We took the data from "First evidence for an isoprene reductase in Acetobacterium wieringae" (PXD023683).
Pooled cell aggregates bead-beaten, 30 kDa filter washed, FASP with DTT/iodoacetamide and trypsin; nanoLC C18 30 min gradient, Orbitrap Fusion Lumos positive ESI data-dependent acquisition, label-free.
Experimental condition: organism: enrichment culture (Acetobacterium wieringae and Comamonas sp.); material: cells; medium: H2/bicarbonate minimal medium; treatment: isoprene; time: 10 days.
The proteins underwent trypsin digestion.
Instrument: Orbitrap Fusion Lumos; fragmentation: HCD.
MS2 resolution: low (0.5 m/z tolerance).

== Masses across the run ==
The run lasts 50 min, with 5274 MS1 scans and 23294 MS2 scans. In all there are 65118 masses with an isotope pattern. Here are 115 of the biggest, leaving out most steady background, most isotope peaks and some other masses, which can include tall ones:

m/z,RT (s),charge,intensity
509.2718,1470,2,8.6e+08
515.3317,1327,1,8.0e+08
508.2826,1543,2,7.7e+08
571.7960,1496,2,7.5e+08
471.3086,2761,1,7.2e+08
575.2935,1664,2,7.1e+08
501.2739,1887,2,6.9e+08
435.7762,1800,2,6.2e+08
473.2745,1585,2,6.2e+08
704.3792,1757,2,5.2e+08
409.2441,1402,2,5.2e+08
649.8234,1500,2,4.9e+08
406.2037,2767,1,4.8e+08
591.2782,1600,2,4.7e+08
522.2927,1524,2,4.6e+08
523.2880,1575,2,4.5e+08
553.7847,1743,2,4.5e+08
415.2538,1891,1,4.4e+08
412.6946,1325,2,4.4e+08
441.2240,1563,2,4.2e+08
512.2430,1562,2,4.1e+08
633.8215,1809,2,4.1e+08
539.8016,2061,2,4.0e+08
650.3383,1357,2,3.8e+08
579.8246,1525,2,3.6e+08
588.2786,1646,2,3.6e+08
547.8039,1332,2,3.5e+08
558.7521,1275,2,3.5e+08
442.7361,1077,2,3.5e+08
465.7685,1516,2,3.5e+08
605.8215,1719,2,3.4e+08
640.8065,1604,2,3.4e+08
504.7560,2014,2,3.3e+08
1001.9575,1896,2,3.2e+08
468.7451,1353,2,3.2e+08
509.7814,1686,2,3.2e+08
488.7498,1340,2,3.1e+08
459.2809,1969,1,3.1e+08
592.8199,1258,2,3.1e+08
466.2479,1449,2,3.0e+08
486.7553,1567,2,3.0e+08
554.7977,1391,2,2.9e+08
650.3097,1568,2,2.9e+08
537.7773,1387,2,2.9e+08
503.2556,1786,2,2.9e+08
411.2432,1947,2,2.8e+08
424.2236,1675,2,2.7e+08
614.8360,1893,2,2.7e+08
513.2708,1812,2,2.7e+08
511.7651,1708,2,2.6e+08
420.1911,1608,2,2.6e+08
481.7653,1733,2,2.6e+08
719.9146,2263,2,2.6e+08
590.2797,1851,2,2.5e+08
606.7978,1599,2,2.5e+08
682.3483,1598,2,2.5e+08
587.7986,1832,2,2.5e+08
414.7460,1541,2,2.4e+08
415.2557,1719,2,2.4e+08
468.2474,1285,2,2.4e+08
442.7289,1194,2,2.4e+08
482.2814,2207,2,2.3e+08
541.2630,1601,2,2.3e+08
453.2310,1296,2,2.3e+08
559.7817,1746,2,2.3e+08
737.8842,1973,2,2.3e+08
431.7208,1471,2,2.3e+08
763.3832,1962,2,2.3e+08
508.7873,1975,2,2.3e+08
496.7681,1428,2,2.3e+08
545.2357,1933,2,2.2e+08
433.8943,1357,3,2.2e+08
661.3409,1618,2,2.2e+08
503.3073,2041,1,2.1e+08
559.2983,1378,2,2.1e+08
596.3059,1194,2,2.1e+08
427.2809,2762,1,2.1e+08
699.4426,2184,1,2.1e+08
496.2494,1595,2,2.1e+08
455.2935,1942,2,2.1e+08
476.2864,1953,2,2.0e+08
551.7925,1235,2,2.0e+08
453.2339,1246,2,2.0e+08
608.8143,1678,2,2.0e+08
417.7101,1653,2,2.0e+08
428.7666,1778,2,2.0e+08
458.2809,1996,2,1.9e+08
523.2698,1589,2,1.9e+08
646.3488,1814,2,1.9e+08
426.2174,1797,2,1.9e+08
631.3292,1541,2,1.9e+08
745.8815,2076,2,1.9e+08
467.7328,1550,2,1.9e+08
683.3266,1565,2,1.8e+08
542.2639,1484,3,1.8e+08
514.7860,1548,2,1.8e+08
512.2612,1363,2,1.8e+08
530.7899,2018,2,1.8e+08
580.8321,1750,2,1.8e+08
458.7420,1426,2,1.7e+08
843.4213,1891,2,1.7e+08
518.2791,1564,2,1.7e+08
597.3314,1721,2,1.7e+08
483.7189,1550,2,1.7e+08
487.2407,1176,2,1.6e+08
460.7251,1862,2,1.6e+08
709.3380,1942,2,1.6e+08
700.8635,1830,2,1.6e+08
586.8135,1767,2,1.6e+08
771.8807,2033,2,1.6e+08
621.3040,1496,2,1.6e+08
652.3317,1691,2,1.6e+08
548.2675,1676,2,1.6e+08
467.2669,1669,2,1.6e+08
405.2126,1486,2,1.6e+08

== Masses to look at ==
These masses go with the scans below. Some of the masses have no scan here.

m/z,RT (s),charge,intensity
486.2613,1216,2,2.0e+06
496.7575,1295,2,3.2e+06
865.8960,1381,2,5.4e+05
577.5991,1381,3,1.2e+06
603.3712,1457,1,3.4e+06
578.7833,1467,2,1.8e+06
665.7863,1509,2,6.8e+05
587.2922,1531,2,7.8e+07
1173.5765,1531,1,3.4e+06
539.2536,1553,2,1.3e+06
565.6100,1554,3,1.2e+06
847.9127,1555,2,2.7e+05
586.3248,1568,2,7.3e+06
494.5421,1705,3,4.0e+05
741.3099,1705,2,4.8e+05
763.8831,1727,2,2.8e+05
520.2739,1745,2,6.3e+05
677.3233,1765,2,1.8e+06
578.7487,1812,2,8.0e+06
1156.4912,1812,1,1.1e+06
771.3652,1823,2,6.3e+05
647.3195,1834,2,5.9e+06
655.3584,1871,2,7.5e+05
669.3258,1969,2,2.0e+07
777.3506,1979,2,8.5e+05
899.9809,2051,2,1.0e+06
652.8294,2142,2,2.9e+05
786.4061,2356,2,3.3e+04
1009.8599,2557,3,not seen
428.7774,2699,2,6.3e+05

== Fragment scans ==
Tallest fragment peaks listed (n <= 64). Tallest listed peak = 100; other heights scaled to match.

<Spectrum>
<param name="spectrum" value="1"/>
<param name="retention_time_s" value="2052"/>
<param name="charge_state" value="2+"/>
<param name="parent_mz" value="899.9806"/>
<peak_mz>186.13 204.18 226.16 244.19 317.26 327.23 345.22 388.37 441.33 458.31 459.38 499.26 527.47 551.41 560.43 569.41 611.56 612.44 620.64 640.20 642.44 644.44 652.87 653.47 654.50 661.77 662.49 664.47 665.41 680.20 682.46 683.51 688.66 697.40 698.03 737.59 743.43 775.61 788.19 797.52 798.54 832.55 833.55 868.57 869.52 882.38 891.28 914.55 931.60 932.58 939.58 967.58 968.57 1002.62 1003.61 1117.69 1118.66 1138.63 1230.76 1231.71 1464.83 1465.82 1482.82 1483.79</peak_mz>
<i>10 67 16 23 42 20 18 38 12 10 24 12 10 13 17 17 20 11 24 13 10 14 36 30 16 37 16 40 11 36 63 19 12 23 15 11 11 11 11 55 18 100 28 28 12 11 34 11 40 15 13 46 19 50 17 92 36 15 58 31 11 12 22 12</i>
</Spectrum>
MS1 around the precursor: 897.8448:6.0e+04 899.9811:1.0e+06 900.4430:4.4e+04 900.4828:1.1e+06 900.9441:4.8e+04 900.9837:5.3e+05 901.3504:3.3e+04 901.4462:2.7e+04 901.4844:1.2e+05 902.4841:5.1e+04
Peak annotations: 204.18 is y2 +GK, 317.26 is y3 +I, 388.37 is y4 +A, 459.38 is y5 +A, 560.43 is y6 +T, 775.61 is y8 +NT, 832.55 is y9 +G, 931.60 is y10 +V, 1002.62 is y11 +A, 1117.69 is y12 +D, 1230.76 is y13 +L, 680.20 is y14^2 +K, 737.59 is y15^2 +D, 788.19 is y16^2 +T, 441.33 is b4, 569.41 is b5 +K, 682.46 is b6 +L, 797.52 is b7 +D, 868.57 is b8 +A, 967.58 is b9 +V, 1138.63 is b11 +GN, 620.64 is b12^2 +T, 1482.82 is b15 +TAA, 186.13 is y2-H2O, 644.44 is y7-NH3, 914.55 is y10-NH3, 551.41 is b5-H2O, 664.47 is b6-H2O, 1464.83 is b15-H2O, 1465.82 is b15-NH3, 939.58 is a9, 891.28 is p-H2O^2, 683.51 is b6 M+1, 798.54 is b7 M+1, 833.55 is y9 M+1, 869.52 is b8 M+1, 932.58 is y10 M+1, 968.57 is b9 M+1, 1003.61 is y11 M+1, 1118.66 is y12 M+1, 1231.71 is y13 M+1, 1483.79 is b15 M+1
ID: (-17.03)-QITDKLDAVGNTTAAIGK
Estimated probability: 99%

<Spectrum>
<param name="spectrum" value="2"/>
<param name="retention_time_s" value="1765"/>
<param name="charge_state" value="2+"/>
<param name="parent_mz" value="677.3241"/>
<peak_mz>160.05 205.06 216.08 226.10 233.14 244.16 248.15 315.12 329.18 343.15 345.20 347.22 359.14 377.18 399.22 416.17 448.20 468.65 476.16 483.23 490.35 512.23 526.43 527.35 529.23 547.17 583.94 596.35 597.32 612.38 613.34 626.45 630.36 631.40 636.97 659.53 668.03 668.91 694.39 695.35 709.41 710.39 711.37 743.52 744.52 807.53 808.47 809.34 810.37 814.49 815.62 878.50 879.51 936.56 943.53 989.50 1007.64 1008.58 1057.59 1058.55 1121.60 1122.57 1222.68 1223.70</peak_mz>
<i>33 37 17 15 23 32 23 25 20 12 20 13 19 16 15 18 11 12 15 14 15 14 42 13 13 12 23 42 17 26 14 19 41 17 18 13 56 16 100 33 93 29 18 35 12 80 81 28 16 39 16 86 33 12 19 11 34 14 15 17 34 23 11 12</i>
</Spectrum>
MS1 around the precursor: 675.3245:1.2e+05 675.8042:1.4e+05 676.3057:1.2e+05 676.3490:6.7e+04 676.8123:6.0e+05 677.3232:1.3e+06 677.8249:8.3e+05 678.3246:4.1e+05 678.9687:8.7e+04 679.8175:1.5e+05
Peak annotations: 248.15 is y2 +TK, 377.18 is y3 +E, 490.35 is y4 +I, 694.39 is y6 +GM(+15.99), 807.53 is y7 +L, 878.50 is y8 +A, 1007.64 is y9 +E, 1121.60 is y10 +N, 1222.68 is y11 +T, 233.14 is b2 +MT, 347.22 is b3 +N, 476.16 is b4 +E, 547.17 is b5 +A, 989.50 is y9-H2O, 329.18 is b3-H2O, 529.23 is b5-H2O, 205.06 is a2, 448.20 is a4, 668.03 is p-H2O^2, 695.35 is y6 M+1, 879.51 is y8 M+1, 1008.58 is y9 M+1, 1122.57 is y10 M+1
ID: MTNEALGM(+15.99)IETK
Estimated probability: 99%

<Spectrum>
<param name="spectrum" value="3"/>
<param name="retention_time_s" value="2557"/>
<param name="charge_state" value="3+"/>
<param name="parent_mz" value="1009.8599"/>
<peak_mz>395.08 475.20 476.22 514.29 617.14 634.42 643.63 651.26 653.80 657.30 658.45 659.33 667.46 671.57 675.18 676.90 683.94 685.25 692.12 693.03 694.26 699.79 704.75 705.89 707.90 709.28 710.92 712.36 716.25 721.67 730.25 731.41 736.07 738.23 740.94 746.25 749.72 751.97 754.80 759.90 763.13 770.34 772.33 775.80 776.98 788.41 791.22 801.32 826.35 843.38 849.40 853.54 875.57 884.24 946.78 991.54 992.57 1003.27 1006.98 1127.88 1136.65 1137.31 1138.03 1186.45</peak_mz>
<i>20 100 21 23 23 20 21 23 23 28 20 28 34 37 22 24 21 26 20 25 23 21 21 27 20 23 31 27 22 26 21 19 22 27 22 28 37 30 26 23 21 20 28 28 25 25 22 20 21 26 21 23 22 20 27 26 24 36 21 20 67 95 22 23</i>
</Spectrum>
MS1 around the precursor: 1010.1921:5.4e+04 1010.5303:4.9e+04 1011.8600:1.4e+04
Peak annotations: 946.78 is y18^2, 1003.27 is y19^2 +L, 1186.45 is y23^2, 395.08 is b4, 657.30 is b6 +FD, 853.54 is b17^2 or b8, 1136.65 is b11 or y22^2
ID: (-17.03)-QAPDFDVPAVLGNGEIVDSFKLSEAIKGK
Estimated probability: 60%
Alternative assignments: something unlisted, probability 40%

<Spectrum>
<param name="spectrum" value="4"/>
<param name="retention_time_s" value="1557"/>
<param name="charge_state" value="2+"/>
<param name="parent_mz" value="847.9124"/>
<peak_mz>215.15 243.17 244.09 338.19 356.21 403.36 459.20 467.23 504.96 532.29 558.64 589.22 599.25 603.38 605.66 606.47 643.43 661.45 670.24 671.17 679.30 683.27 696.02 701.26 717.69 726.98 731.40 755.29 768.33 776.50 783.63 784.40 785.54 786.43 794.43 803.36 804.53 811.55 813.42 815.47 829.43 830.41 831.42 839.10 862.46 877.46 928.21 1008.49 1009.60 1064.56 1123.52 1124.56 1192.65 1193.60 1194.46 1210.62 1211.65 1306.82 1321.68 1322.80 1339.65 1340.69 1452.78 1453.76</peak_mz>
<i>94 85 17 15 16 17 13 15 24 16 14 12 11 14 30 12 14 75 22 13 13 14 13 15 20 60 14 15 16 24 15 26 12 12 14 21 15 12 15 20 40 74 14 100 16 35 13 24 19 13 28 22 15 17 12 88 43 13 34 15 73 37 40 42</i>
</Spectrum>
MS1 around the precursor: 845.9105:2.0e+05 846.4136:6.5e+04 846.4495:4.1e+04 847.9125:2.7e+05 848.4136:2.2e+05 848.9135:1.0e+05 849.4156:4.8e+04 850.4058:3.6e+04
Peak annotations: 403.36 is y3 +KKK, 532.29 is y4 +E, 661.45 is y5 +E, 776.50 is y6 +D, 877.46 is y7 +T, 1008.49 is y8 +M, 504.96 is y8^2, 1123.52 is y9 +D, 1210.62 is y10 +S, 1339.65 is y11 +E, 1452.78 is y12 +L, 726.98 is y12^2, 783.63 is y13^2 +I, 243.17 is b2 +EI, 356.21 is b3 +L, 643.43 is y5-H2O, 1193.60 is y10-NH3, 338.19 is b3-H2O, 467.23 is b4-H2O, 215.15 is a2, 839.10 is p-H2O^2, 1009.60 is y8 M+1, 1124.56 is y9 M+1, 1194.46 is y10-NH3 M+1, 1211.65 is y10 M+1, 1340.69 is y11 M+1, 1453.76 is y12 M+1
ID: EILESDMTDEEKKK
Estimated probability: 99%

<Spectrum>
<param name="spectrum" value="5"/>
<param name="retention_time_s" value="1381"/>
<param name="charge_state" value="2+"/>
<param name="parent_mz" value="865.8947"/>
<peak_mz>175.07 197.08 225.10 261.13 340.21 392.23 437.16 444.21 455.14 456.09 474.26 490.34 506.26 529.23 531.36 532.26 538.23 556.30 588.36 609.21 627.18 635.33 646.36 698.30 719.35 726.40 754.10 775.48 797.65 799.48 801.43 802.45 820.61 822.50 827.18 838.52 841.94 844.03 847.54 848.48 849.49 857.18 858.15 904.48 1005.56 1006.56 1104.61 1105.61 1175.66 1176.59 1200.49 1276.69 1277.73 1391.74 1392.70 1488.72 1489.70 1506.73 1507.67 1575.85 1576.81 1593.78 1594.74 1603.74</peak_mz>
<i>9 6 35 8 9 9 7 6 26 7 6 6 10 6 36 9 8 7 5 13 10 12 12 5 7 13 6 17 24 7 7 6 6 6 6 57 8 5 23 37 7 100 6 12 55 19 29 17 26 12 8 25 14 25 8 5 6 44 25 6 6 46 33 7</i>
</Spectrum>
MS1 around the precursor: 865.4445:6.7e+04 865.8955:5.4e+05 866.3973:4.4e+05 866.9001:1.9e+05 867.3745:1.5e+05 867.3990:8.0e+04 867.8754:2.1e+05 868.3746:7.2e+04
Peak annotations: 175.07 is y1 +R, 531.36 is y4 +KVE, 646.36 is y5 +D, 775.48 is y6 +E, 904.48 is y7 +E, 1005.56 is y8 +T, 1104.61 is y9 +V, 1175.66 is y10 +A, 588.36 is y10^2, 1276.69 is y11 +T, 1391.74 is y12 +D, 1506.73 is y13 +D, 754.10 is y13^2, 1593.78 is y14 +S, 797.65 is y14^2, 225.10 is b2 +HS, 340.21 is b3 +D, 455.14 is b4 +D, 556.30 is b5 +T, 627.18 is b6 +A, 726.40 is b7 +V, 1200.49 is b11, 1488.72 is y13-H2O, 1489.70 is y13-NH3, 1575.85 is y14-H2O, 437.16 is b4-H2O, 538.23 is b5-H2O, 609.21 is b6-H2O, 197.08 is a2, 698.30 is a7, 799.48 is a8, 857.18 is p-H2O^2, 456.09 is b4 M+1, 532.26 is y4 M+1, 1006.56 is y8 M+1, 1105.61 is y9 M+1, 1176.59 is y10 M+1, 1277.73 is y11 M+1, 1392.70 is y12 M+1, 1507.67 is y13 M+1, 1594.74 is y14 M+1
ID: HSDDTAVTEEDKVER
Estimated probability: 99%

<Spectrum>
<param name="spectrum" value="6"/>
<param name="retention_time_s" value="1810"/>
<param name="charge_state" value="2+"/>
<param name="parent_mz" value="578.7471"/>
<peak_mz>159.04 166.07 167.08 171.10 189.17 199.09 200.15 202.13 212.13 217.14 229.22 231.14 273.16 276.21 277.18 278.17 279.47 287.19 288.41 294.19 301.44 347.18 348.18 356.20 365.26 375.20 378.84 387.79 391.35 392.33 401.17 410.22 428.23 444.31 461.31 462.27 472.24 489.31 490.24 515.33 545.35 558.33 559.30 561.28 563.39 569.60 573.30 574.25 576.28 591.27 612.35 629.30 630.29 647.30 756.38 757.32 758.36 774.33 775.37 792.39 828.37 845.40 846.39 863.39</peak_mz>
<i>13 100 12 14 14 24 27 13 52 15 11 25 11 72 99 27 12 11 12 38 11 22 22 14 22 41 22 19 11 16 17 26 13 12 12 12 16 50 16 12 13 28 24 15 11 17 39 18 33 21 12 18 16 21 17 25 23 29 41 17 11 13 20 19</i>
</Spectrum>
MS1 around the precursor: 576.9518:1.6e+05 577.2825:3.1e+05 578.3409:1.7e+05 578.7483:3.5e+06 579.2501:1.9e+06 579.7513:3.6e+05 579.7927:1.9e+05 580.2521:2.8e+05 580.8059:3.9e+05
Peak annotations: 166.07 is y1 +F, 294.19 is y2 +Q, 365.26 is y3 +A, 217.14 is b2 +ES, 428.23 is b4 +PN, 591.27 is b5 +Y, 792.39 is b7 +NS, 863.39 is b8 +A, 276.21 is y2-H2O, 347.18 is y3-H2O, 199.09 is b2-H2O, 410.22 is b4-H2O, 573.30 is b5-H2O, 774.33 is b7-H2O, 775.37 is b7-NH3, 845.40 is b8-H2O, 846.39 is b8-NH3, 189.17 is a2
ID: ESPNYNSAQF
Estimated probability: 85%
Alternative assignments: something unlisted, probability 15%

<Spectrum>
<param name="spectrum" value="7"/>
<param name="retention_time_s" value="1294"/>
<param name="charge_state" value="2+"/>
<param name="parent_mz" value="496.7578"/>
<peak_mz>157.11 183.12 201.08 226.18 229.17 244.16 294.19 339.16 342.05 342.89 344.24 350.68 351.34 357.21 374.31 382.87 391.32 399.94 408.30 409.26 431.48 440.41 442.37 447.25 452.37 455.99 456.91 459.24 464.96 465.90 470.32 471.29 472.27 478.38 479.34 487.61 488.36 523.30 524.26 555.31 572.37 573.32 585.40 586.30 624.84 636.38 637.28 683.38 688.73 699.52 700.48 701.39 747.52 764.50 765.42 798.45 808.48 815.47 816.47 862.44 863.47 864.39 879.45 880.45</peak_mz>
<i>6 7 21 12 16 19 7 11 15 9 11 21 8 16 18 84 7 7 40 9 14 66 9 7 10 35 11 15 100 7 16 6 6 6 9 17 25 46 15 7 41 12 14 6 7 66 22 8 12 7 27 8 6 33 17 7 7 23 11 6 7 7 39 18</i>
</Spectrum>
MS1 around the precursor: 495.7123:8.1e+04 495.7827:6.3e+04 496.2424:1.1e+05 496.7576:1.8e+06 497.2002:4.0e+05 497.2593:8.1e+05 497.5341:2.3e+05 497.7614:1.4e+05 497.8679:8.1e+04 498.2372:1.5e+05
Peak annotations: 294.19 is y2 +M(+15.99)K, 408.30 is y3 +N, 523.30 is y4 +D, 636.38 is y5 +L, 764.50 is y6 +K, 382.87 is y6^2, 879.45 is y7 +D, 440.41 is y7^2, 229.17 is b2 +LD, 357.21 is b3 +K, 470.32 is b4 +L, 585.40 is b5 +D, 699.52 is b6 +N, 391.32 is y3-NH3, 747.52 is y6-NH3, 862.44 is y7-NH3, 452.37 is b4-H2O, 442.37 is a4, 409.26 is y3 M+1, 471.29 is b4 M+1, 524.26 is y4 M+1, 586.30 is b5 M+1, 637.28 is y5 M+1, 765.42 is y6 M+1, 880.45 is y7 M+1
ID: LDKLDNM(+15.99)K
Estimated probability: 99%

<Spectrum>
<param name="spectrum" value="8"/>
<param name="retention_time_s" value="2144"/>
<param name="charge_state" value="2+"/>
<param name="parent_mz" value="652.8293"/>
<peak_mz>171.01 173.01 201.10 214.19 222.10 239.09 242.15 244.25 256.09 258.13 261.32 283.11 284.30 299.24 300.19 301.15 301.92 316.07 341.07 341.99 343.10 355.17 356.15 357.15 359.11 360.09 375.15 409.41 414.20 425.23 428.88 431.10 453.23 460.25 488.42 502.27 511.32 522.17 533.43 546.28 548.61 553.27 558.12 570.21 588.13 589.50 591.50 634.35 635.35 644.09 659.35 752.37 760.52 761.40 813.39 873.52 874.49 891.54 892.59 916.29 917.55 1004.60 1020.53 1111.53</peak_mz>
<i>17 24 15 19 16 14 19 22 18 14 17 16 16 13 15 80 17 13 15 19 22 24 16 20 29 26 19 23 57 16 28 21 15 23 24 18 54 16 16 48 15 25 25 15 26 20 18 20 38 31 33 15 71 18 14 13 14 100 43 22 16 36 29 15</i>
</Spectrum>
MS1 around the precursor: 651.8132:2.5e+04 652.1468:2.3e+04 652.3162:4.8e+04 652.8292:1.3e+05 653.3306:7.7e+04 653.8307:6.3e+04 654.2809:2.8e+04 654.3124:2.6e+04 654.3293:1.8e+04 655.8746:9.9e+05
Peak annotations: no assignments
ID: unassigned

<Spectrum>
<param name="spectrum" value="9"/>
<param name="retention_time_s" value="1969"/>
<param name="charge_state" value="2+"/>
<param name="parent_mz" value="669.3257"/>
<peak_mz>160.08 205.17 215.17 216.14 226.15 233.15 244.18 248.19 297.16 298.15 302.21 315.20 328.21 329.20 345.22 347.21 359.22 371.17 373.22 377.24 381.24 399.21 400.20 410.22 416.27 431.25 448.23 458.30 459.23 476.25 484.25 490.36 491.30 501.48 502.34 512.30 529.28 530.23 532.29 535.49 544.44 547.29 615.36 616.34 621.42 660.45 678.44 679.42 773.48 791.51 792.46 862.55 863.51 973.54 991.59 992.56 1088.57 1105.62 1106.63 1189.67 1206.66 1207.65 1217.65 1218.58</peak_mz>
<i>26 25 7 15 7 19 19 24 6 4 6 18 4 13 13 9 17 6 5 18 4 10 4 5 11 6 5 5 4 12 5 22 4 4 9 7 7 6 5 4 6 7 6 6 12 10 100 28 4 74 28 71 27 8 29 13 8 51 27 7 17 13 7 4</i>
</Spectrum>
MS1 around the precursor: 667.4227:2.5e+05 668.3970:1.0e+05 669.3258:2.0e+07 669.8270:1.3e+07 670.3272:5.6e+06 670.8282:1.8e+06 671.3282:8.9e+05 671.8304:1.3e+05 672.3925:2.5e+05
Relative to scan 2, the neutral mass is about 16.00 Da lighter. Shared peaks include that scan's b2, b3, b4, b5, y2, y3 and y4. Shifted by that mass: scan 2's y6 to 678.44, y7 to 791.51, y8 to 862.55, y9 to 991.59, y10 to 1105.62.
Peak annotations: 248.19 is y2 +TK, 377.24 is y3 +E, 490.36 is y4 +I, 621.42 is y5 +M, 678.44 is y6 +G, 791.51 is y7 +L, 862.55 is y8 +A, 991.59 is y9 +E, 1105.62 is y10 +N, 1206.66 is y11 +T, 233.15 is b2 +MT, 347.21 is b3 +N, 476.25 is b4 +E, 547.29 is b5 +A, 359.22 is y3-H2O, 773.48 is y7-H2O, 973.54 is y9-H2O, 1088.57 is y10-NH3, 1189.67 is y11-NH3, 215.17 is b2-H2O, 216.14 is b2-NH3, 329.20 is b3-H2O, 458.30 is b4-H2O, 529.28 is b5-H2O, 205.17 is a2, 448.23 is a4, 491.30 is y4 M+1, 679.42 is y6 M+1, 792.46 is y7 M+1, 863.51 is y8 M+1, 992.56 is y9 M+1, 1106.63 is y10 M+1, 1207.65 is y11 M+1
ID: MTNEALGMIETK
Estimated probability: 99%

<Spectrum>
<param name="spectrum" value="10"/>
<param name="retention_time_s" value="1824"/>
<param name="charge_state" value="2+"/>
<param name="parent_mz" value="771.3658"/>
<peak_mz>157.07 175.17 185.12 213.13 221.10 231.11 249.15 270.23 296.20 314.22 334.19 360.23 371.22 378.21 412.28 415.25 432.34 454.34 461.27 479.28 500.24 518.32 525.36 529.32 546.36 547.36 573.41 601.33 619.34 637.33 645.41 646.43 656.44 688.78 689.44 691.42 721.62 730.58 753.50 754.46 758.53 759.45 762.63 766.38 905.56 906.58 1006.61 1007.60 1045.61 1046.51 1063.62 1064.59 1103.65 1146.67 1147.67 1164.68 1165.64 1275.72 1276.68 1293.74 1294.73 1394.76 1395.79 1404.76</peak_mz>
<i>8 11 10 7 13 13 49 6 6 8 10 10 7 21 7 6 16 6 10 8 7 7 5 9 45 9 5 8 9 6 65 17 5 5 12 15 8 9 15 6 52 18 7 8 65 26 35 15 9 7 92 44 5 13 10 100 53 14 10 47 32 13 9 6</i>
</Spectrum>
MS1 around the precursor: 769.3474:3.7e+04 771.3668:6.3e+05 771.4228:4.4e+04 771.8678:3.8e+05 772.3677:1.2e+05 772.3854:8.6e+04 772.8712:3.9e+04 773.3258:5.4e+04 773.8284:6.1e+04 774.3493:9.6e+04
Peak annotations: 175.17 is y1 +R, 432.34 is y4 +GAE, 546.36 is y5 +N, 645.41 is y6 +V, 758.53 is y7 +I, 905.56 is y8 +F, 1006.61 is y9 +T, 1063.62 is y10 +G, 1164.68 is y11 +T, 1293.74 is y12 +E, 1394.76 is y13 +T, 249.15 is b2 +M(+15.99)T, 378.21 is b3 +E, 479.28 is b4 +T, 637.33 is b6 +GT, 415.25 is y4-NH3, 529.32 is y5-NH3, 1045.61 is y10-H2O, 1146.67 is y11-H2O, 1275.72 is y12-H2O, 231.11 is b2-H2O, 360.23 is b3-H2O, 461.27 is b4-H2O, 518.32 is b5-H2O, 619.34 is b6-H2O, 766.38 is b7-H2O, 221.10 is a2, 762.63 is p-H2O^2, 547.36 is y5 M+1, 646.43 is y6 M+1, 759.45 is y7 M+1, 906.58 is y8 M+1, 1007.60 is y9 M+1, 1064.59 is y10 M+1, 1165.64 is y11 M+1, 1294.73 is y12 M+1, 1395.79 is y13 M+1
ID: M(+15.99)TETGTFIVNGAER
Estimated probability: 99%

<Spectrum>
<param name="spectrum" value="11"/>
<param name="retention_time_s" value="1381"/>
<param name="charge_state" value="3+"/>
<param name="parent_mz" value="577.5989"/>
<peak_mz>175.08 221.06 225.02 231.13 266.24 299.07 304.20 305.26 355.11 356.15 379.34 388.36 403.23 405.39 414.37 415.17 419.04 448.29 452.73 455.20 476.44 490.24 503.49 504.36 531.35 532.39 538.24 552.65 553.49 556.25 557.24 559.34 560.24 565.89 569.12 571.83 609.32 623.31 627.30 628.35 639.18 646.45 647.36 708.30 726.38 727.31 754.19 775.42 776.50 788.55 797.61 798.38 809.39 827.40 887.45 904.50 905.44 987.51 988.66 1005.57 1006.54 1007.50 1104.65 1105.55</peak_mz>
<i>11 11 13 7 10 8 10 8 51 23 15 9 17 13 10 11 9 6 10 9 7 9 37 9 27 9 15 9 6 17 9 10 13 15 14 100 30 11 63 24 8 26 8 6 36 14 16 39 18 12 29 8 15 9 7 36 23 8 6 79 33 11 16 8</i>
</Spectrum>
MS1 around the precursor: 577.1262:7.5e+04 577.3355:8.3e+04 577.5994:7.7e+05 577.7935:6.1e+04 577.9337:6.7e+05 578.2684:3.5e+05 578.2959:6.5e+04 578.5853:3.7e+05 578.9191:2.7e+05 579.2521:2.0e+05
The same neutral mass as scan 5, at another charge and at about the same time. The peaks in common include that scan's y4, y5, y6, y7, y8, y9, y13^2 and y14^2.
Peak annotations: 175.08 is y1 +R, 304.20 is y2 +E, 403.23 is y3 +V, 531.35 is y4 +K, 266.24 is y4^2, 646.45 is y5 +D, 775.42 is y6 +E, 388.36 is y6^2, 904.50 is y7 +E, 452.73 is y7^2, 1005.57 is y8 +T, 503.49 is y8^2, 1104.65 is y9 +V, 639.18 is y11^2 +TA, 754.19 is y13^2 +DD, 797.61 is y14^2 +S, 225.02 is b2 +HS, 455.20 is b4 +DD, 556.25 is b5 +T, 627.30 is b6 +A, 726.38 is b7 +V, 827.40 is b8 +T, 414.37 is b8^2, 887.45 is y7-NH3, 987.51 is y8-H2O, 788.55 is y14-H2O^2, 538.24 is b5-H2O, 609.32 is b6-H2O, 708.30 is b7-H2O, 809.39 is b8-H2O, 405.39 is b8-H2O^2, 571.83 is p-H2O^3, 532.39 is y4 M+1, 628.35 is b6 M+1, 647.36 is y5 M+1, 727.31 is b7 M+1, 776.50 is y6 M+1, 905.44 is y7 M+1, 1006.54 is y8 M+1, 1105.55 is y9 M+1
ID: HSDDTAVTEEDKVER
Estimated probability: 99%

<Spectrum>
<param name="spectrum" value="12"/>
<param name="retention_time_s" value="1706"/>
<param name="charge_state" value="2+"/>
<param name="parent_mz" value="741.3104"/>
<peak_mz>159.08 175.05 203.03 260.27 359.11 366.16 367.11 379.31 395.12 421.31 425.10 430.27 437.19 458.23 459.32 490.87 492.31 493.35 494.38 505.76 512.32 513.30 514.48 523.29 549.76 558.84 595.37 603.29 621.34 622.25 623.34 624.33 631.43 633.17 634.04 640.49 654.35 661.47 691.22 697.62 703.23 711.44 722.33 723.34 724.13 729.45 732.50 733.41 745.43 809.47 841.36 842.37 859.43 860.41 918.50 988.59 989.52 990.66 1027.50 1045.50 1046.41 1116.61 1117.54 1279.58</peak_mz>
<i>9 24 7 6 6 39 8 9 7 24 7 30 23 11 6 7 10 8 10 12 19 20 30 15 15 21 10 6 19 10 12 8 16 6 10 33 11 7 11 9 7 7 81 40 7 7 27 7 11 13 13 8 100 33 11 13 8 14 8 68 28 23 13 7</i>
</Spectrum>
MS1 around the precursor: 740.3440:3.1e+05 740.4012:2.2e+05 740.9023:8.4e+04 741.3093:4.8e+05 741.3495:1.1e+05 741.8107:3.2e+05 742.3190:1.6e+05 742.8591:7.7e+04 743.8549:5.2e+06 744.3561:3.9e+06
Peak annotations: 421.31 is y3 +MDR, 492.31 is y4 +A, 621.34 is y5 +E, 722.33 is y6 +T, 859.43 is y7 +H, 430.27 is y7^2, 1045.50 is y8 +W, 523.29 is y8^2, 1116.61 is y9 +A, 558.84 is y9^2, 640.49 is y10^2 +Y, 203.03 is b2 +SD, 366.16 is b3 +Y, 437.19 is b4 +A, 623.34 is b5 +W, 654.35 is b11^2, 603.29 is y5-H2O, 1027.50 is y8-H2O, 631.43 is y10-H2O^2, 595.37 is a5, 175.05 is a2 or y1, 732.50 is p-H2O^2, 159.08 is immonium W, 367.11 is b3 M+1, 622.25 is y5 M+1, 723.34 is y6 M+1, 860.41 is y7 M+1, 1046.41 is y8 M+1, 1117.54 is y9 M+1
ID: SDYAWHTEAMDR
Estimated probability: 99%

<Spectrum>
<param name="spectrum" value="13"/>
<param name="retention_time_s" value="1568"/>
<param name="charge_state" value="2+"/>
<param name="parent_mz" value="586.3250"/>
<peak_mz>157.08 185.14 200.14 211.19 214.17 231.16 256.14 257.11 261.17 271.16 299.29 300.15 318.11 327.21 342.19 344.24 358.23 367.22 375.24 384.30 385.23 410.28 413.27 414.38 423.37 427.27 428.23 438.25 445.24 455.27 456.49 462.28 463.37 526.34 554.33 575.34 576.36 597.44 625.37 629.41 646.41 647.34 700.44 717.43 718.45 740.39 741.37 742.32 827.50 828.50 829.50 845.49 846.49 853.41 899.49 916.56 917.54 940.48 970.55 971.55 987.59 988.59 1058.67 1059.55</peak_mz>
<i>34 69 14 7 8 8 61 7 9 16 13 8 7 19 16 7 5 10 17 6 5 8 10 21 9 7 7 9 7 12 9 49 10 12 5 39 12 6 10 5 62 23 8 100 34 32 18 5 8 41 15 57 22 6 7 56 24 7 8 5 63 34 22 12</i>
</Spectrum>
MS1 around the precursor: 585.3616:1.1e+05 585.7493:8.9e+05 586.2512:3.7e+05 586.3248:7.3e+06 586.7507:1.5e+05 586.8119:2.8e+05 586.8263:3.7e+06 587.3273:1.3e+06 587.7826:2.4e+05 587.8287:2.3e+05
Peak annotations: 261.17 is y2 +NK, 375.24 is y3 +N, 462.28 is y4 +S, 575.34 is y5 +L, 646.41 is y6 +A, 717.43 is y7 +A, 845.49 is y8 +Q, 423.37 is y8^2, 916.56 is y9 +A, 987.59 is y10 +A, 1058.67 is y11 +A, 185.14 is b2 +LA, 256.14 is b3 +A, 327.21 is b4 +A, 455.27 is b5 +Q, 526.34 is b6 +A, 597.44 is b7 +A, 358.23 is y3-NH3, 445.24 is y4-NH3, 629.41 is y6-NH3, 700.44 is y7-NH3, 827.50 is y8-H2O, 828.50 is y8-NH3, 414.38 is y8-H2O^2, 899.49 is y9-NH3, 970.55 is y10-NH3, 438.25 is b5-NH3, 157.08 is a2, 299.29 is a4, 427.27 is a5, 463.37 is y4 M+1, 576.36 is y5 M+1, 647.34 is y6 M+1, 718.45 is y7 M+1, 829.50 is y8-NH3 M+1, 846.49 is y8 M+1, 917.54 is y9 M+1, 971.55 is y10-NH3 M+1, 988.59 is y10 M+1, 1059.55 is y11 M+1
ID: LAAAQAALSNNK
Estimated probability: 99%

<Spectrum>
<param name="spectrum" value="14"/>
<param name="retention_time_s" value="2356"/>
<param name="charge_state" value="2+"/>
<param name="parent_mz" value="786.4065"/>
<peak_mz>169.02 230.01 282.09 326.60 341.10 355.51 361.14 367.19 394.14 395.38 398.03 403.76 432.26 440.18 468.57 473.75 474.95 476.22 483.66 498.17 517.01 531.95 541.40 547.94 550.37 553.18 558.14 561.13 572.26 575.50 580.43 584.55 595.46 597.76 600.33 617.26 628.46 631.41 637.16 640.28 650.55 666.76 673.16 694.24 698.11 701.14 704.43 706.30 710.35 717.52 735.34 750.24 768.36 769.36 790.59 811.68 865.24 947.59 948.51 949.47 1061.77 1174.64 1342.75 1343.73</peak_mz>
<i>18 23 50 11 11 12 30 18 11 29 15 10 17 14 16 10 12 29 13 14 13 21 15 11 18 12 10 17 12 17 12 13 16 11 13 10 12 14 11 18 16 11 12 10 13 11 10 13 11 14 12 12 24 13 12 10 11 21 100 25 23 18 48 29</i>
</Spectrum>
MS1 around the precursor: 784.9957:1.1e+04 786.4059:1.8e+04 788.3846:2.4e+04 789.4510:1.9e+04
Peak annotations: 361.14 is y3 +EGR, 476.22 is y4 +N(+0.98), 704.43 is y6 +ID, 948.51 is y8 +PF, 474.95 is y8^2, 1061.77 is y9 +L, 1174.64 is y10 +L, 1342.75 is y12 +PA, 230.01 is b2 +TQ, 398.03 is b4 +PA, 949.47 is y8 M+1, 1343.73 is y12 M+1
ID: TQPALLPFIDN(+0.98)EGR
Estimated probability: 98%

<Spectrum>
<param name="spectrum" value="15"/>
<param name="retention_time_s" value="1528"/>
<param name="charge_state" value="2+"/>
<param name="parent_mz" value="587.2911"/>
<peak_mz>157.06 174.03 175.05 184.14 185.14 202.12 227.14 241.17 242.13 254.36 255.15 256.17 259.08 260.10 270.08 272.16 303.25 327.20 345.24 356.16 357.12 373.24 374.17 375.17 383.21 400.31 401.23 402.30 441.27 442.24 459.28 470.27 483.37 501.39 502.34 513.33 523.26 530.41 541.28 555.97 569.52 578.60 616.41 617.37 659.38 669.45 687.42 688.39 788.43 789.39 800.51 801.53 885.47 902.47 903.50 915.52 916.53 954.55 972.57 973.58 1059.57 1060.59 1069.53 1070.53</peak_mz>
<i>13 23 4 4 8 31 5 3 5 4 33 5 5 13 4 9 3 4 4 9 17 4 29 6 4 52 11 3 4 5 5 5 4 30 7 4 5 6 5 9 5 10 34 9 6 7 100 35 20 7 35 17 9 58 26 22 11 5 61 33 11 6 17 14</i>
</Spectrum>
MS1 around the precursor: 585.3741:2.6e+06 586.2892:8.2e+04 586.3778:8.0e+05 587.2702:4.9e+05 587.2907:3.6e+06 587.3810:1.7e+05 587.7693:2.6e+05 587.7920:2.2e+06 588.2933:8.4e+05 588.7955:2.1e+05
Peak annotations: 303.25 is y3 +GVK, 400.31 is y4 +P, 501.39 is y5 +T, 616.41 is y6 +D, 687.42 is y7 +A, 800.51 is y8 +I, 915.52 is y9 +D, 972.57 is y10 +G, 1059.57 is y11 +S, 202.12 is b2 +NS, 259.08 is b3 +G, 374.17 is b4 +D, 383.21 is y4-NH3, 483.37 is y5-H2O, 669.45 is y7-H2O, 954.55 is y10-H2O, 184.14 is b2-H2O, 185.14 is b2-NH3, 241.17 is b3-H2O, 242.13 is b3-NH3, 356.16 is b4-H2O, 357.12 is b4-NH3, 470.27 is b5-NH3, 541.28 is b6-NH3, 174.03 is a2, 459.28 is a5, 578.60 is p-H2O^2, 375.17 is b4 M+1, 401.23 is y4 M+1, 502.34 is y5 M+1, 617.37 is y6 M+1, 688.39 is y7 M+1, 801.53 is y8 M+1, 916.53 is y9 M+1, 973.58 is y10 M+1, 1060.59 is y11 M+1
ID: NSGDIADTPGVK
Estimated probability: 99%

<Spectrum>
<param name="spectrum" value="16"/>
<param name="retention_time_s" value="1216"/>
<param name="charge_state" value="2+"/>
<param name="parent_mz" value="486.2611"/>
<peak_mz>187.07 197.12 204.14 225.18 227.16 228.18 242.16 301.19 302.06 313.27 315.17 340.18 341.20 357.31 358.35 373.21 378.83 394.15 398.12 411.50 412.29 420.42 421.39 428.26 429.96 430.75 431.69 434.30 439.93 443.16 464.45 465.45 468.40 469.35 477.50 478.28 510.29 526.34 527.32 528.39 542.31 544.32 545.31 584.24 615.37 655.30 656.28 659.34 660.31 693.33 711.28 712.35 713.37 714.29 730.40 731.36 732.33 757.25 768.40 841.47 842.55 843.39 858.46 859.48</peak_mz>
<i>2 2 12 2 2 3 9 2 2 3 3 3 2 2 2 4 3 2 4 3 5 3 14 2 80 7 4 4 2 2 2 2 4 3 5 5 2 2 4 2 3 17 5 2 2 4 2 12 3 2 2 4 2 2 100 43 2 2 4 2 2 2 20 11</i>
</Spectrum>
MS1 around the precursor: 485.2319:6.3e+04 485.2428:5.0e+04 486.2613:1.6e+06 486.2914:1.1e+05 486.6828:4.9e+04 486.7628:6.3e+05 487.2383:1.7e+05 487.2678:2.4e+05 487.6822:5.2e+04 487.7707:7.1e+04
Peak annotations: 204.14 is y2 +GK, 544.32 is y5 +NPE, 659.34 is y6 +D, 730.40 is y7 +A, 858.46 is y8 +K, 429.96 is y8^2, 242.16 is b2 +IK, 313.27 is b3 +A, 428.26 is b4 +D, 542.31 is b5 +N, 768.40 is b7 +PE, 315.17 is y3-H2O, 412.29 is y4-H2O, 527.32 is y5-NH3, 712.35 is y7-H2O, 841.47 is y8-NH3, 225.18 is b2-NH3, 545.31 is y5 M+1, 660.31 is y6 M+1, 731.36 is y7 M+1, 859.48 is y8 M+1
ID: IKADNPEGK
Estimated probability: 99%

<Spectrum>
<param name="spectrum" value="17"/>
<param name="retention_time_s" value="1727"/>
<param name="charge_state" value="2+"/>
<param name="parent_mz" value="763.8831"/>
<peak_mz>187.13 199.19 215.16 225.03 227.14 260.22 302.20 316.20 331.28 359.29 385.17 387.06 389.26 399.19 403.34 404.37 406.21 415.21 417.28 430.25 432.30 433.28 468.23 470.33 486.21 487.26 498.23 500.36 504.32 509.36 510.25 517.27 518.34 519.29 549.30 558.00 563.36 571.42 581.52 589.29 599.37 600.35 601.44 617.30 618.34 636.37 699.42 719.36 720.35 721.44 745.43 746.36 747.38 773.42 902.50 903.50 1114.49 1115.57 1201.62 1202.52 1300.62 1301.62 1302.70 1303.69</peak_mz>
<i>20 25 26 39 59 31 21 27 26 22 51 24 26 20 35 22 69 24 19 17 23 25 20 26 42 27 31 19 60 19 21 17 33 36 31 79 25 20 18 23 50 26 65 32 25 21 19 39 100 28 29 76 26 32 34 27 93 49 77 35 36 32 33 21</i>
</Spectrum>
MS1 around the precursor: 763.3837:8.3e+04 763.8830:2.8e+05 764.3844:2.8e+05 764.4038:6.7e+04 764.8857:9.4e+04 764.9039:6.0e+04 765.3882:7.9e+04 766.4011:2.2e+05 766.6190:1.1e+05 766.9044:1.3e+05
Peak annotations: 636.37 is y5, 773.42 is y6 +H, 902.50 is y7 +E, 509.36 is y8^2 +D, 1114.49 is y9 +P, 558.00 is y9^2, 1201.62 is y10 +S, 601.44 is y10^2, 1300.62 is y11 +V, 227.14 is b2 +IL, 433.28 is y3-H2O, 500.36 is y8-H2O^2, 199.19 is a2, 510.25 is b5 or b9^2, 1115.57 is y9 M+1, 1202.52 is y10 M+1, 1301.62 is y11 M+1
ID: ILVSPDEHQGEFR
Estimated probability: 99%

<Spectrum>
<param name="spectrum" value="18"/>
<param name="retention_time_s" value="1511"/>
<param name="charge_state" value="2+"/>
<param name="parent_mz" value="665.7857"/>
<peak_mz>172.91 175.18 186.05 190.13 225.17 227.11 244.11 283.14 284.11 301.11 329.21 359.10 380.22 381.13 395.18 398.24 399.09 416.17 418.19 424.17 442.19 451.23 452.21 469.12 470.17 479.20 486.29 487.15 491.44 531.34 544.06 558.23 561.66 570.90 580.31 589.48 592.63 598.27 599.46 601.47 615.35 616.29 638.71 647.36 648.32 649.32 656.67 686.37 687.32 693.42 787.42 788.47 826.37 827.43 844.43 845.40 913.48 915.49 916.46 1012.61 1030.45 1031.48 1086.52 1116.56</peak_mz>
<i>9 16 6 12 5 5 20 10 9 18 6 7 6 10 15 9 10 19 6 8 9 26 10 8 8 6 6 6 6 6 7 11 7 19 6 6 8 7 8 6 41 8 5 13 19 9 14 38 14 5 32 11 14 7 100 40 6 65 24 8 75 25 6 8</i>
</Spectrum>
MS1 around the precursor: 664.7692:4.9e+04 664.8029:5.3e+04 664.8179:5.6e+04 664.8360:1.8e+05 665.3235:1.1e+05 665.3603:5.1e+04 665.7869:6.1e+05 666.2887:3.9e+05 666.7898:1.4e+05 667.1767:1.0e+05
Peak annotations: 175.18 is y1 +R, 395.18 is y3 +GY, 558.23 is y4 +Y, 615.35 is y5 +G, 686.37 is y6 +A, 787.42 is y7 +T, 844.43 is y8 +G, 915.49 is y9 +A, 1030.45 is y10 +D, 301.11 is b3 +N(+0.98)GQ, 416.17 is b4 +D, 487.15 is b5 +A, 598.27 is y5-NH3, 826.37 is y8-H2O, 570.90 is y11-H2O^2, 283.14 is b3-H2O, 398.24 is b4-H2O, 399.09 is b4-NH3, 469.12 is b5-H2O, 470.17 is b5-NH3, 656.67 is p-H2O^2, 616.29 is y5 M+1, 687.32 is y6 M+1, 788.47 is y7 M+1, 845.40 is y8 M+1, 916.46 is y9 M+1, 1031.48 is y10 M+1
ID: N(+0.98)GQDAGTAGYGYR
Estimated probability: 98%

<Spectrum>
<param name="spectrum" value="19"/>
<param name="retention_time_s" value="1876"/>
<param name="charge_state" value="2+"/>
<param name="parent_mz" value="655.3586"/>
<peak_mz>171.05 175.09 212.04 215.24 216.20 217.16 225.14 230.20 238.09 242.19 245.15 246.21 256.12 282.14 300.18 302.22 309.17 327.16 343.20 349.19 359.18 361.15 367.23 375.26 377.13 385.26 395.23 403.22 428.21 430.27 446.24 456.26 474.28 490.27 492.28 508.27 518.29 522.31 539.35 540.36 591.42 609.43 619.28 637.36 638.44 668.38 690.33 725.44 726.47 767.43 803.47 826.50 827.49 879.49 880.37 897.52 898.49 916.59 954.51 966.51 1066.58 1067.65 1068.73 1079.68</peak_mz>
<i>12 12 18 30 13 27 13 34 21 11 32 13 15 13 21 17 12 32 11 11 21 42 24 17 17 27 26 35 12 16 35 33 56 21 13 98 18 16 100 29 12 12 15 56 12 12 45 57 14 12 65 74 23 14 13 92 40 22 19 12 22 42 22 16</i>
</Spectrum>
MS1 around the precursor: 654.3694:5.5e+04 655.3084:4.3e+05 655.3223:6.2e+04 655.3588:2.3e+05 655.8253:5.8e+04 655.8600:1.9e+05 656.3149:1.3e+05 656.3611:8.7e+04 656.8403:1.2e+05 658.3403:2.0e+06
Peak annotations: 175.09 is y1 +R, 246.21 is y2 +A, 539.35 is y5 +PPV, 668.38 is y6 +E, 725.44 is y7 +G, 826.50 is y8 +T, 897.52 is y9 +A, 1067.65 is y11 +GL, 300.18 is b3 +EIG, 327.16 is y3-H2O, 522.31 is y5-NH3, 879.49 is y9-H2O, 225.14 is b2-H2O, 282.14 is b3-H2O, 395.23 is b4-H2O, 215.24 is a2, 385.26 is a4, 540.36 is y5 M+1, 726.47 is y7 M+1, 827.49 is y8 M+1, 898.49 is y9 M+1, 1068.73 is y11 M+1
ID: EIGLATGEPPVAR
Estimated probability: 99%

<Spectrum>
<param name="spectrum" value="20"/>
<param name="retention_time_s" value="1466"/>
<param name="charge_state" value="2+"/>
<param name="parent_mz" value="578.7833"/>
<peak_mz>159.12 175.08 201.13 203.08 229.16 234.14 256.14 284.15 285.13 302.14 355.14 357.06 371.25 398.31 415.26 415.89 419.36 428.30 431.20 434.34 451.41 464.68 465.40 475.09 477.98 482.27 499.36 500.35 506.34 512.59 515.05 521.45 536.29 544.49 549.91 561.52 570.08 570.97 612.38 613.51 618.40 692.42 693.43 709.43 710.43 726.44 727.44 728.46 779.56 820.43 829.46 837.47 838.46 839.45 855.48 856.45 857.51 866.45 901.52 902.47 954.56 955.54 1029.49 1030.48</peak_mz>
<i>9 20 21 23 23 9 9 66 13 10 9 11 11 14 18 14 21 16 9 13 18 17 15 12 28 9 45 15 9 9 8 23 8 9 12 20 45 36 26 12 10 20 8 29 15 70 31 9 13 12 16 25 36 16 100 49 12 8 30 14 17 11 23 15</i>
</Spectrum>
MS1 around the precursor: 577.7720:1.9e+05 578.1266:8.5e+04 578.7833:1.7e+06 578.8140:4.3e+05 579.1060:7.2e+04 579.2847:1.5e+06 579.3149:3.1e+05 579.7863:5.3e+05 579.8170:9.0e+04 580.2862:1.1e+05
Peak annotations: 398.31 is y3 +NHK, 499.36 is y4 +T, 612.38 is y5 +L, 726.44 is y6 +N, 855.48 is y7 +E, 428.30 is y7^2, 954.56 is y8 +V, 477.98 is y8^2, 521.45 is y9^2 +S, 203.08 is b2 +DS, 302.14 is b3 +V, 431.20 is b4 +E, 482.27 is y4-NH3, 709.43 is y6-NH3, 837.47 is y7-H2O, 838.46 is y7-NH3, 175.08 is a2, 284.15 is y2 or b3-H2O, 570.08 is p-H2O^2, 500.35 is y4 M+1, 613.51 is y5 M+1, 710.43 is y6-NH3 M+1, 727.44 is y6 M+1, 839.45 is y7-NH3 M+1, 856.45 is y7 M+1, 955.54 is y8 M+1
ID: DSVENLTNHK
Estimated probability: 99%

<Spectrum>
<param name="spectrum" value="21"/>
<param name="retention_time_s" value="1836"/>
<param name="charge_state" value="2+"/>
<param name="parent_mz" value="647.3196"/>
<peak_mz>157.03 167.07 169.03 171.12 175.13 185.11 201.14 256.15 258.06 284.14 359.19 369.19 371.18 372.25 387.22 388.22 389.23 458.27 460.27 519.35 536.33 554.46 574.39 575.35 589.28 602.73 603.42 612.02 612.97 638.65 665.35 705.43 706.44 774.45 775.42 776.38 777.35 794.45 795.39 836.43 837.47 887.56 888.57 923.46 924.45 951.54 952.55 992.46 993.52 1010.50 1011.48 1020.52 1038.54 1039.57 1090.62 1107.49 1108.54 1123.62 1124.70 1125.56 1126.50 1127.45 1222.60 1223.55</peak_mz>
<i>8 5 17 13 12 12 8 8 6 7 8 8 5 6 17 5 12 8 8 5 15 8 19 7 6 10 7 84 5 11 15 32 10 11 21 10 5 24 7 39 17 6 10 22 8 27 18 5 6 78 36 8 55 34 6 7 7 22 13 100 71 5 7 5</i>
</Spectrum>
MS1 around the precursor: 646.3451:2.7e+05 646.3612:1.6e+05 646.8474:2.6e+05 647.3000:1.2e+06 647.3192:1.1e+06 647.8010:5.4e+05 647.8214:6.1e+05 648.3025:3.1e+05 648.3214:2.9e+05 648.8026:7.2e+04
Peak annotations: 389.23 is y3 +NQK, 536.33 is y4 +F, 665.35 is y5 +E, 794.45 is y6 +E, 923.46 is y7 +E, 1010.50 is y8 +S, 1123.62 is y9 +I, 171.12 is b2 +GI, 284.14 is b3 +I, 372.25 is y3-NH3, 519.35 is y4-NH3, 992.46 is y8-H2O, 993.52 is y8-NH3, 887.56 is b8-H2O, 256.15 is a3, 638.65 is p-H2O^2, 795.39 is y6 M+1, 924.45 is y7 M+1, 1011.48 is y8 M+1, 1124.70 is y9 M+1
ID: GIISEEEFNQK
Estimated probability: 99%

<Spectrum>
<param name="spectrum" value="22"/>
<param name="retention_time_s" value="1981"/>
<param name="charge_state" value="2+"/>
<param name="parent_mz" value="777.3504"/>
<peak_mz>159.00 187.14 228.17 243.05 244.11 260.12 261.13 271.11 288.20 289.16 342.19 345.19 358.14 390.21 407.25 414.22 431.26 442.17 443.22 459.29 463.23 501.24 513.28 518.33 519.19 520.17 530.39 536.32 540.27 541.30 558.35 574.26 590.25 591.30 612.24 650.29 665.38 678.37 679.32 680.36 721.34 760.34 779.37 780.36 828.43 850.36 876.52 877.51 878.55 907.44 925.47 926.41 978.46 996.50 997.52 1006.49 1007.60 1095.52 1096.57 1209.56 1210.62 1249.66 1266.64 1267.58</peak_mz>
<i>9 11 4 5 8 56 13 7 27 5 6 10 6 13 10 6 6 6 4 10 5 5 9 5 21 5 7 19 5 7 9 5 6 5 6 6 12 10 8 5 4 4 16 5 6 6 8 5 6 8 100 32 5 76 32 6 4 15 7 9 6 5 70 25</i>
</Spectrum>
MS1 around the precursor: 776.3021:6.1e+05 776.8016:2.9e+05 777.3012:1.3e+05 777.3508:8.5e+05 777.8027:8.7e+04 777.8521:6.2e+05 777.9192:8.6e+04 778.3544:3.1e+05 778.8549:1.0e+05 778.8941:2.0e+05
Peak annotations: 407.25 is y3 +MEK, 536.32 is y4 +E, 665.38 is y5 +E, 828.43 is y6 +Y, 925.47 is y7 +P, 463.23 is y7^2, 996.50 is y8 +A, 1095.52 is y9 +V, 1209.56 is y10 +N, 1266.64 is y11 +G, 288.20 is b2 +TW, 345.19 is b3 +G, 459.29 is b4 +N, 558.35 is b5 +V, 390.21 is y3-NH3, 518.33 is y4-H2O, 519.19 is y4-NH3, 907.44 is y7-H2O, 978.46 is y8-H2O, 1249.66 is y11-NH3, 442.17 is b4-NH3, 540.27 is b5-H2O, 541.30 is b5-NH3, 260.12 is a2, 431.26 is a4, 530.39 is a5, 159.00 is immonium W, 520.17 is y4-NH3 M+1, 926.41 is y7 M+1, 997.52 is y8 M+1, 1096.57 is y9 M+1, 1210.62 is y10 M+1, 1267.58 is y11 M+1
ID: TWGNVAPYEEMEK
Estimated probability: 99%

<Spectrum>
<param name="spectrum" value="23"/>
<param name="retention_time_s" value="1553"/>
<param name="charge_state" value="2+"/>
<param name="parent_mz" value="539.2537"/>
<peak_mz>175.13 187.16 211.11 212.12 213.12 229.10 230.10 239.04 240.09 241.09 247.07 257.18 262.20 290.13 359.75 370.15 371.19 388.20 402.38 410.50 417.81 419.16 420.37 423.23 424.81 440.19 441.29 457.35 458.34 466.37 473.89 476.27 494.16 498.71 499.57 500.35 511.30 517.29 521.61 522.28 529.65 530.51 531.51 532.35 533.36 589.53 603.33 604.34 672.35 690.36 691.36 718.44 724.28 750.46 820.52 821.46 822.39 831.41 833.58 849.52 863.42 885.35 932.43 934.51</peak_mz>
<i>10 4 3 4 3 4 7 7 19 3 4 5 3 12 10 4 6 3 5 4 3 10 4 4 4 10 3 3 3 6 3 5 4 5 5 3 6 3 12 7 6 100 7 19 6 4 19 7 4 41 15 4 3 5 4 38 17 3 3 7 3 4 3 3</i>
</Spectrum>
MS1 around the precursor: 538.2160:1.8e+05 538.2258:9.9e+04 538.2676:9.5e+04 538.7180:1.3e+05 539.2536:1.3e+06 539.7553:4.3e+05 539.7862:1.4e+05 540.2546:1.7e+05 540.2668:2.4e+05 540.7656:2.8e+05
Peak annotations: 175.13 is y1 +R, 290.13 is y2 +D, 419.16 is y3 +E, 532.35 is y4 +L, 603.33 is y5 +A, 690.36 is y6 +S, 821.46 is y7 +M, 257.18 is b2 +QQ, 388.20 is b3 +M, 672.35 is y6-H2O, 932.43 is y8-NH3, 239.04 is b2-H2O, 240.09 is b2-NH3, 370.15 is b3-H2O, 371.19 is b3-NH3, 885.35 is b8-H2O, 229.10 is a2, 530.51 is p-H2O^2, 533.36 is y4 M+1, 604.34 is y5 M+1, 691.36 is y6 M+1, 822.39 is y7 M+1
ID: QQMSALEDR
Estimated probability: 99%

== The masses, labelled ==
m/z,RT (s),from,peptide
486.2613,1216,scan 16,IKADNPEGK
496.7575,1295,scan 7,LDKLDNM(+15.99)K
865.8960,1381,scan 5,HSDDTAVTEEDKVER
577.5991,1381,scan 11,HSDDTAVTEEDKVER
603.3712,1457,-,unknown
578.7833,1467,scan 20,DSVENLTNHK
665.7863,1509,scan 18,N(+0.98)GQDAGTAGYGYR
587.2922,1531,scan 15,NSGDIADTPGVK
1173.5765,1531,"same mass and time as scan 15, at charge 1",NSGDIADTPGVK
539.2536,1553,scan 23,QQMSALEDR
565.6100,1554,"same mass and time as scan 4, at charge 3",EILESDMTDEEKKK
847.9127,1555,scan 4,EILESDMTDEEKKK
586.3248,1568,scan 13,LAAAQAALSNNK
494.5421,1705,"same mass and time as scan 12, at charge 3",SDYAWHTEAMDR
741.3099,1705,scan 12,SDYAWHTEAMDR
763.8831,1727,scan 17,ILVSPDEHQGEFR
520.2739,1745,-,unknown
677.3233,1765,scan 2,MTNEALGM(+15.99)IETK
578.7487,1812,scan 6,ESPNYNSAQF
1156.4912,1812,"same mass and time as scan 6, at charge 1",ESPNYNSAQF
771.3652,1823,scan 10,M(+15.99)TETGTFIVNGAER
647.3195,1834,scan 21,GIISEEEFNQK
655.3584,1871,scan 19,EIGLATGEPPVAR
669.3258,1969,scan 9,MTNEALGMIETK
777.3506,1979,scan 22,TWGNVAPYEEMEK
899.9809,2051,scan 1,(-17.03)-QITDKLDAVGNTTAAIGK
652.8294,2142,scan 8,unknown
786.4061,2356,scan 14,TQPALLPFIDN(+0.98)EGR
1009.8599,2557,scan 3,(-17.03)-QAPDFDVPAVLGNGEIVDSFKLSEAIKGK (uncertain)
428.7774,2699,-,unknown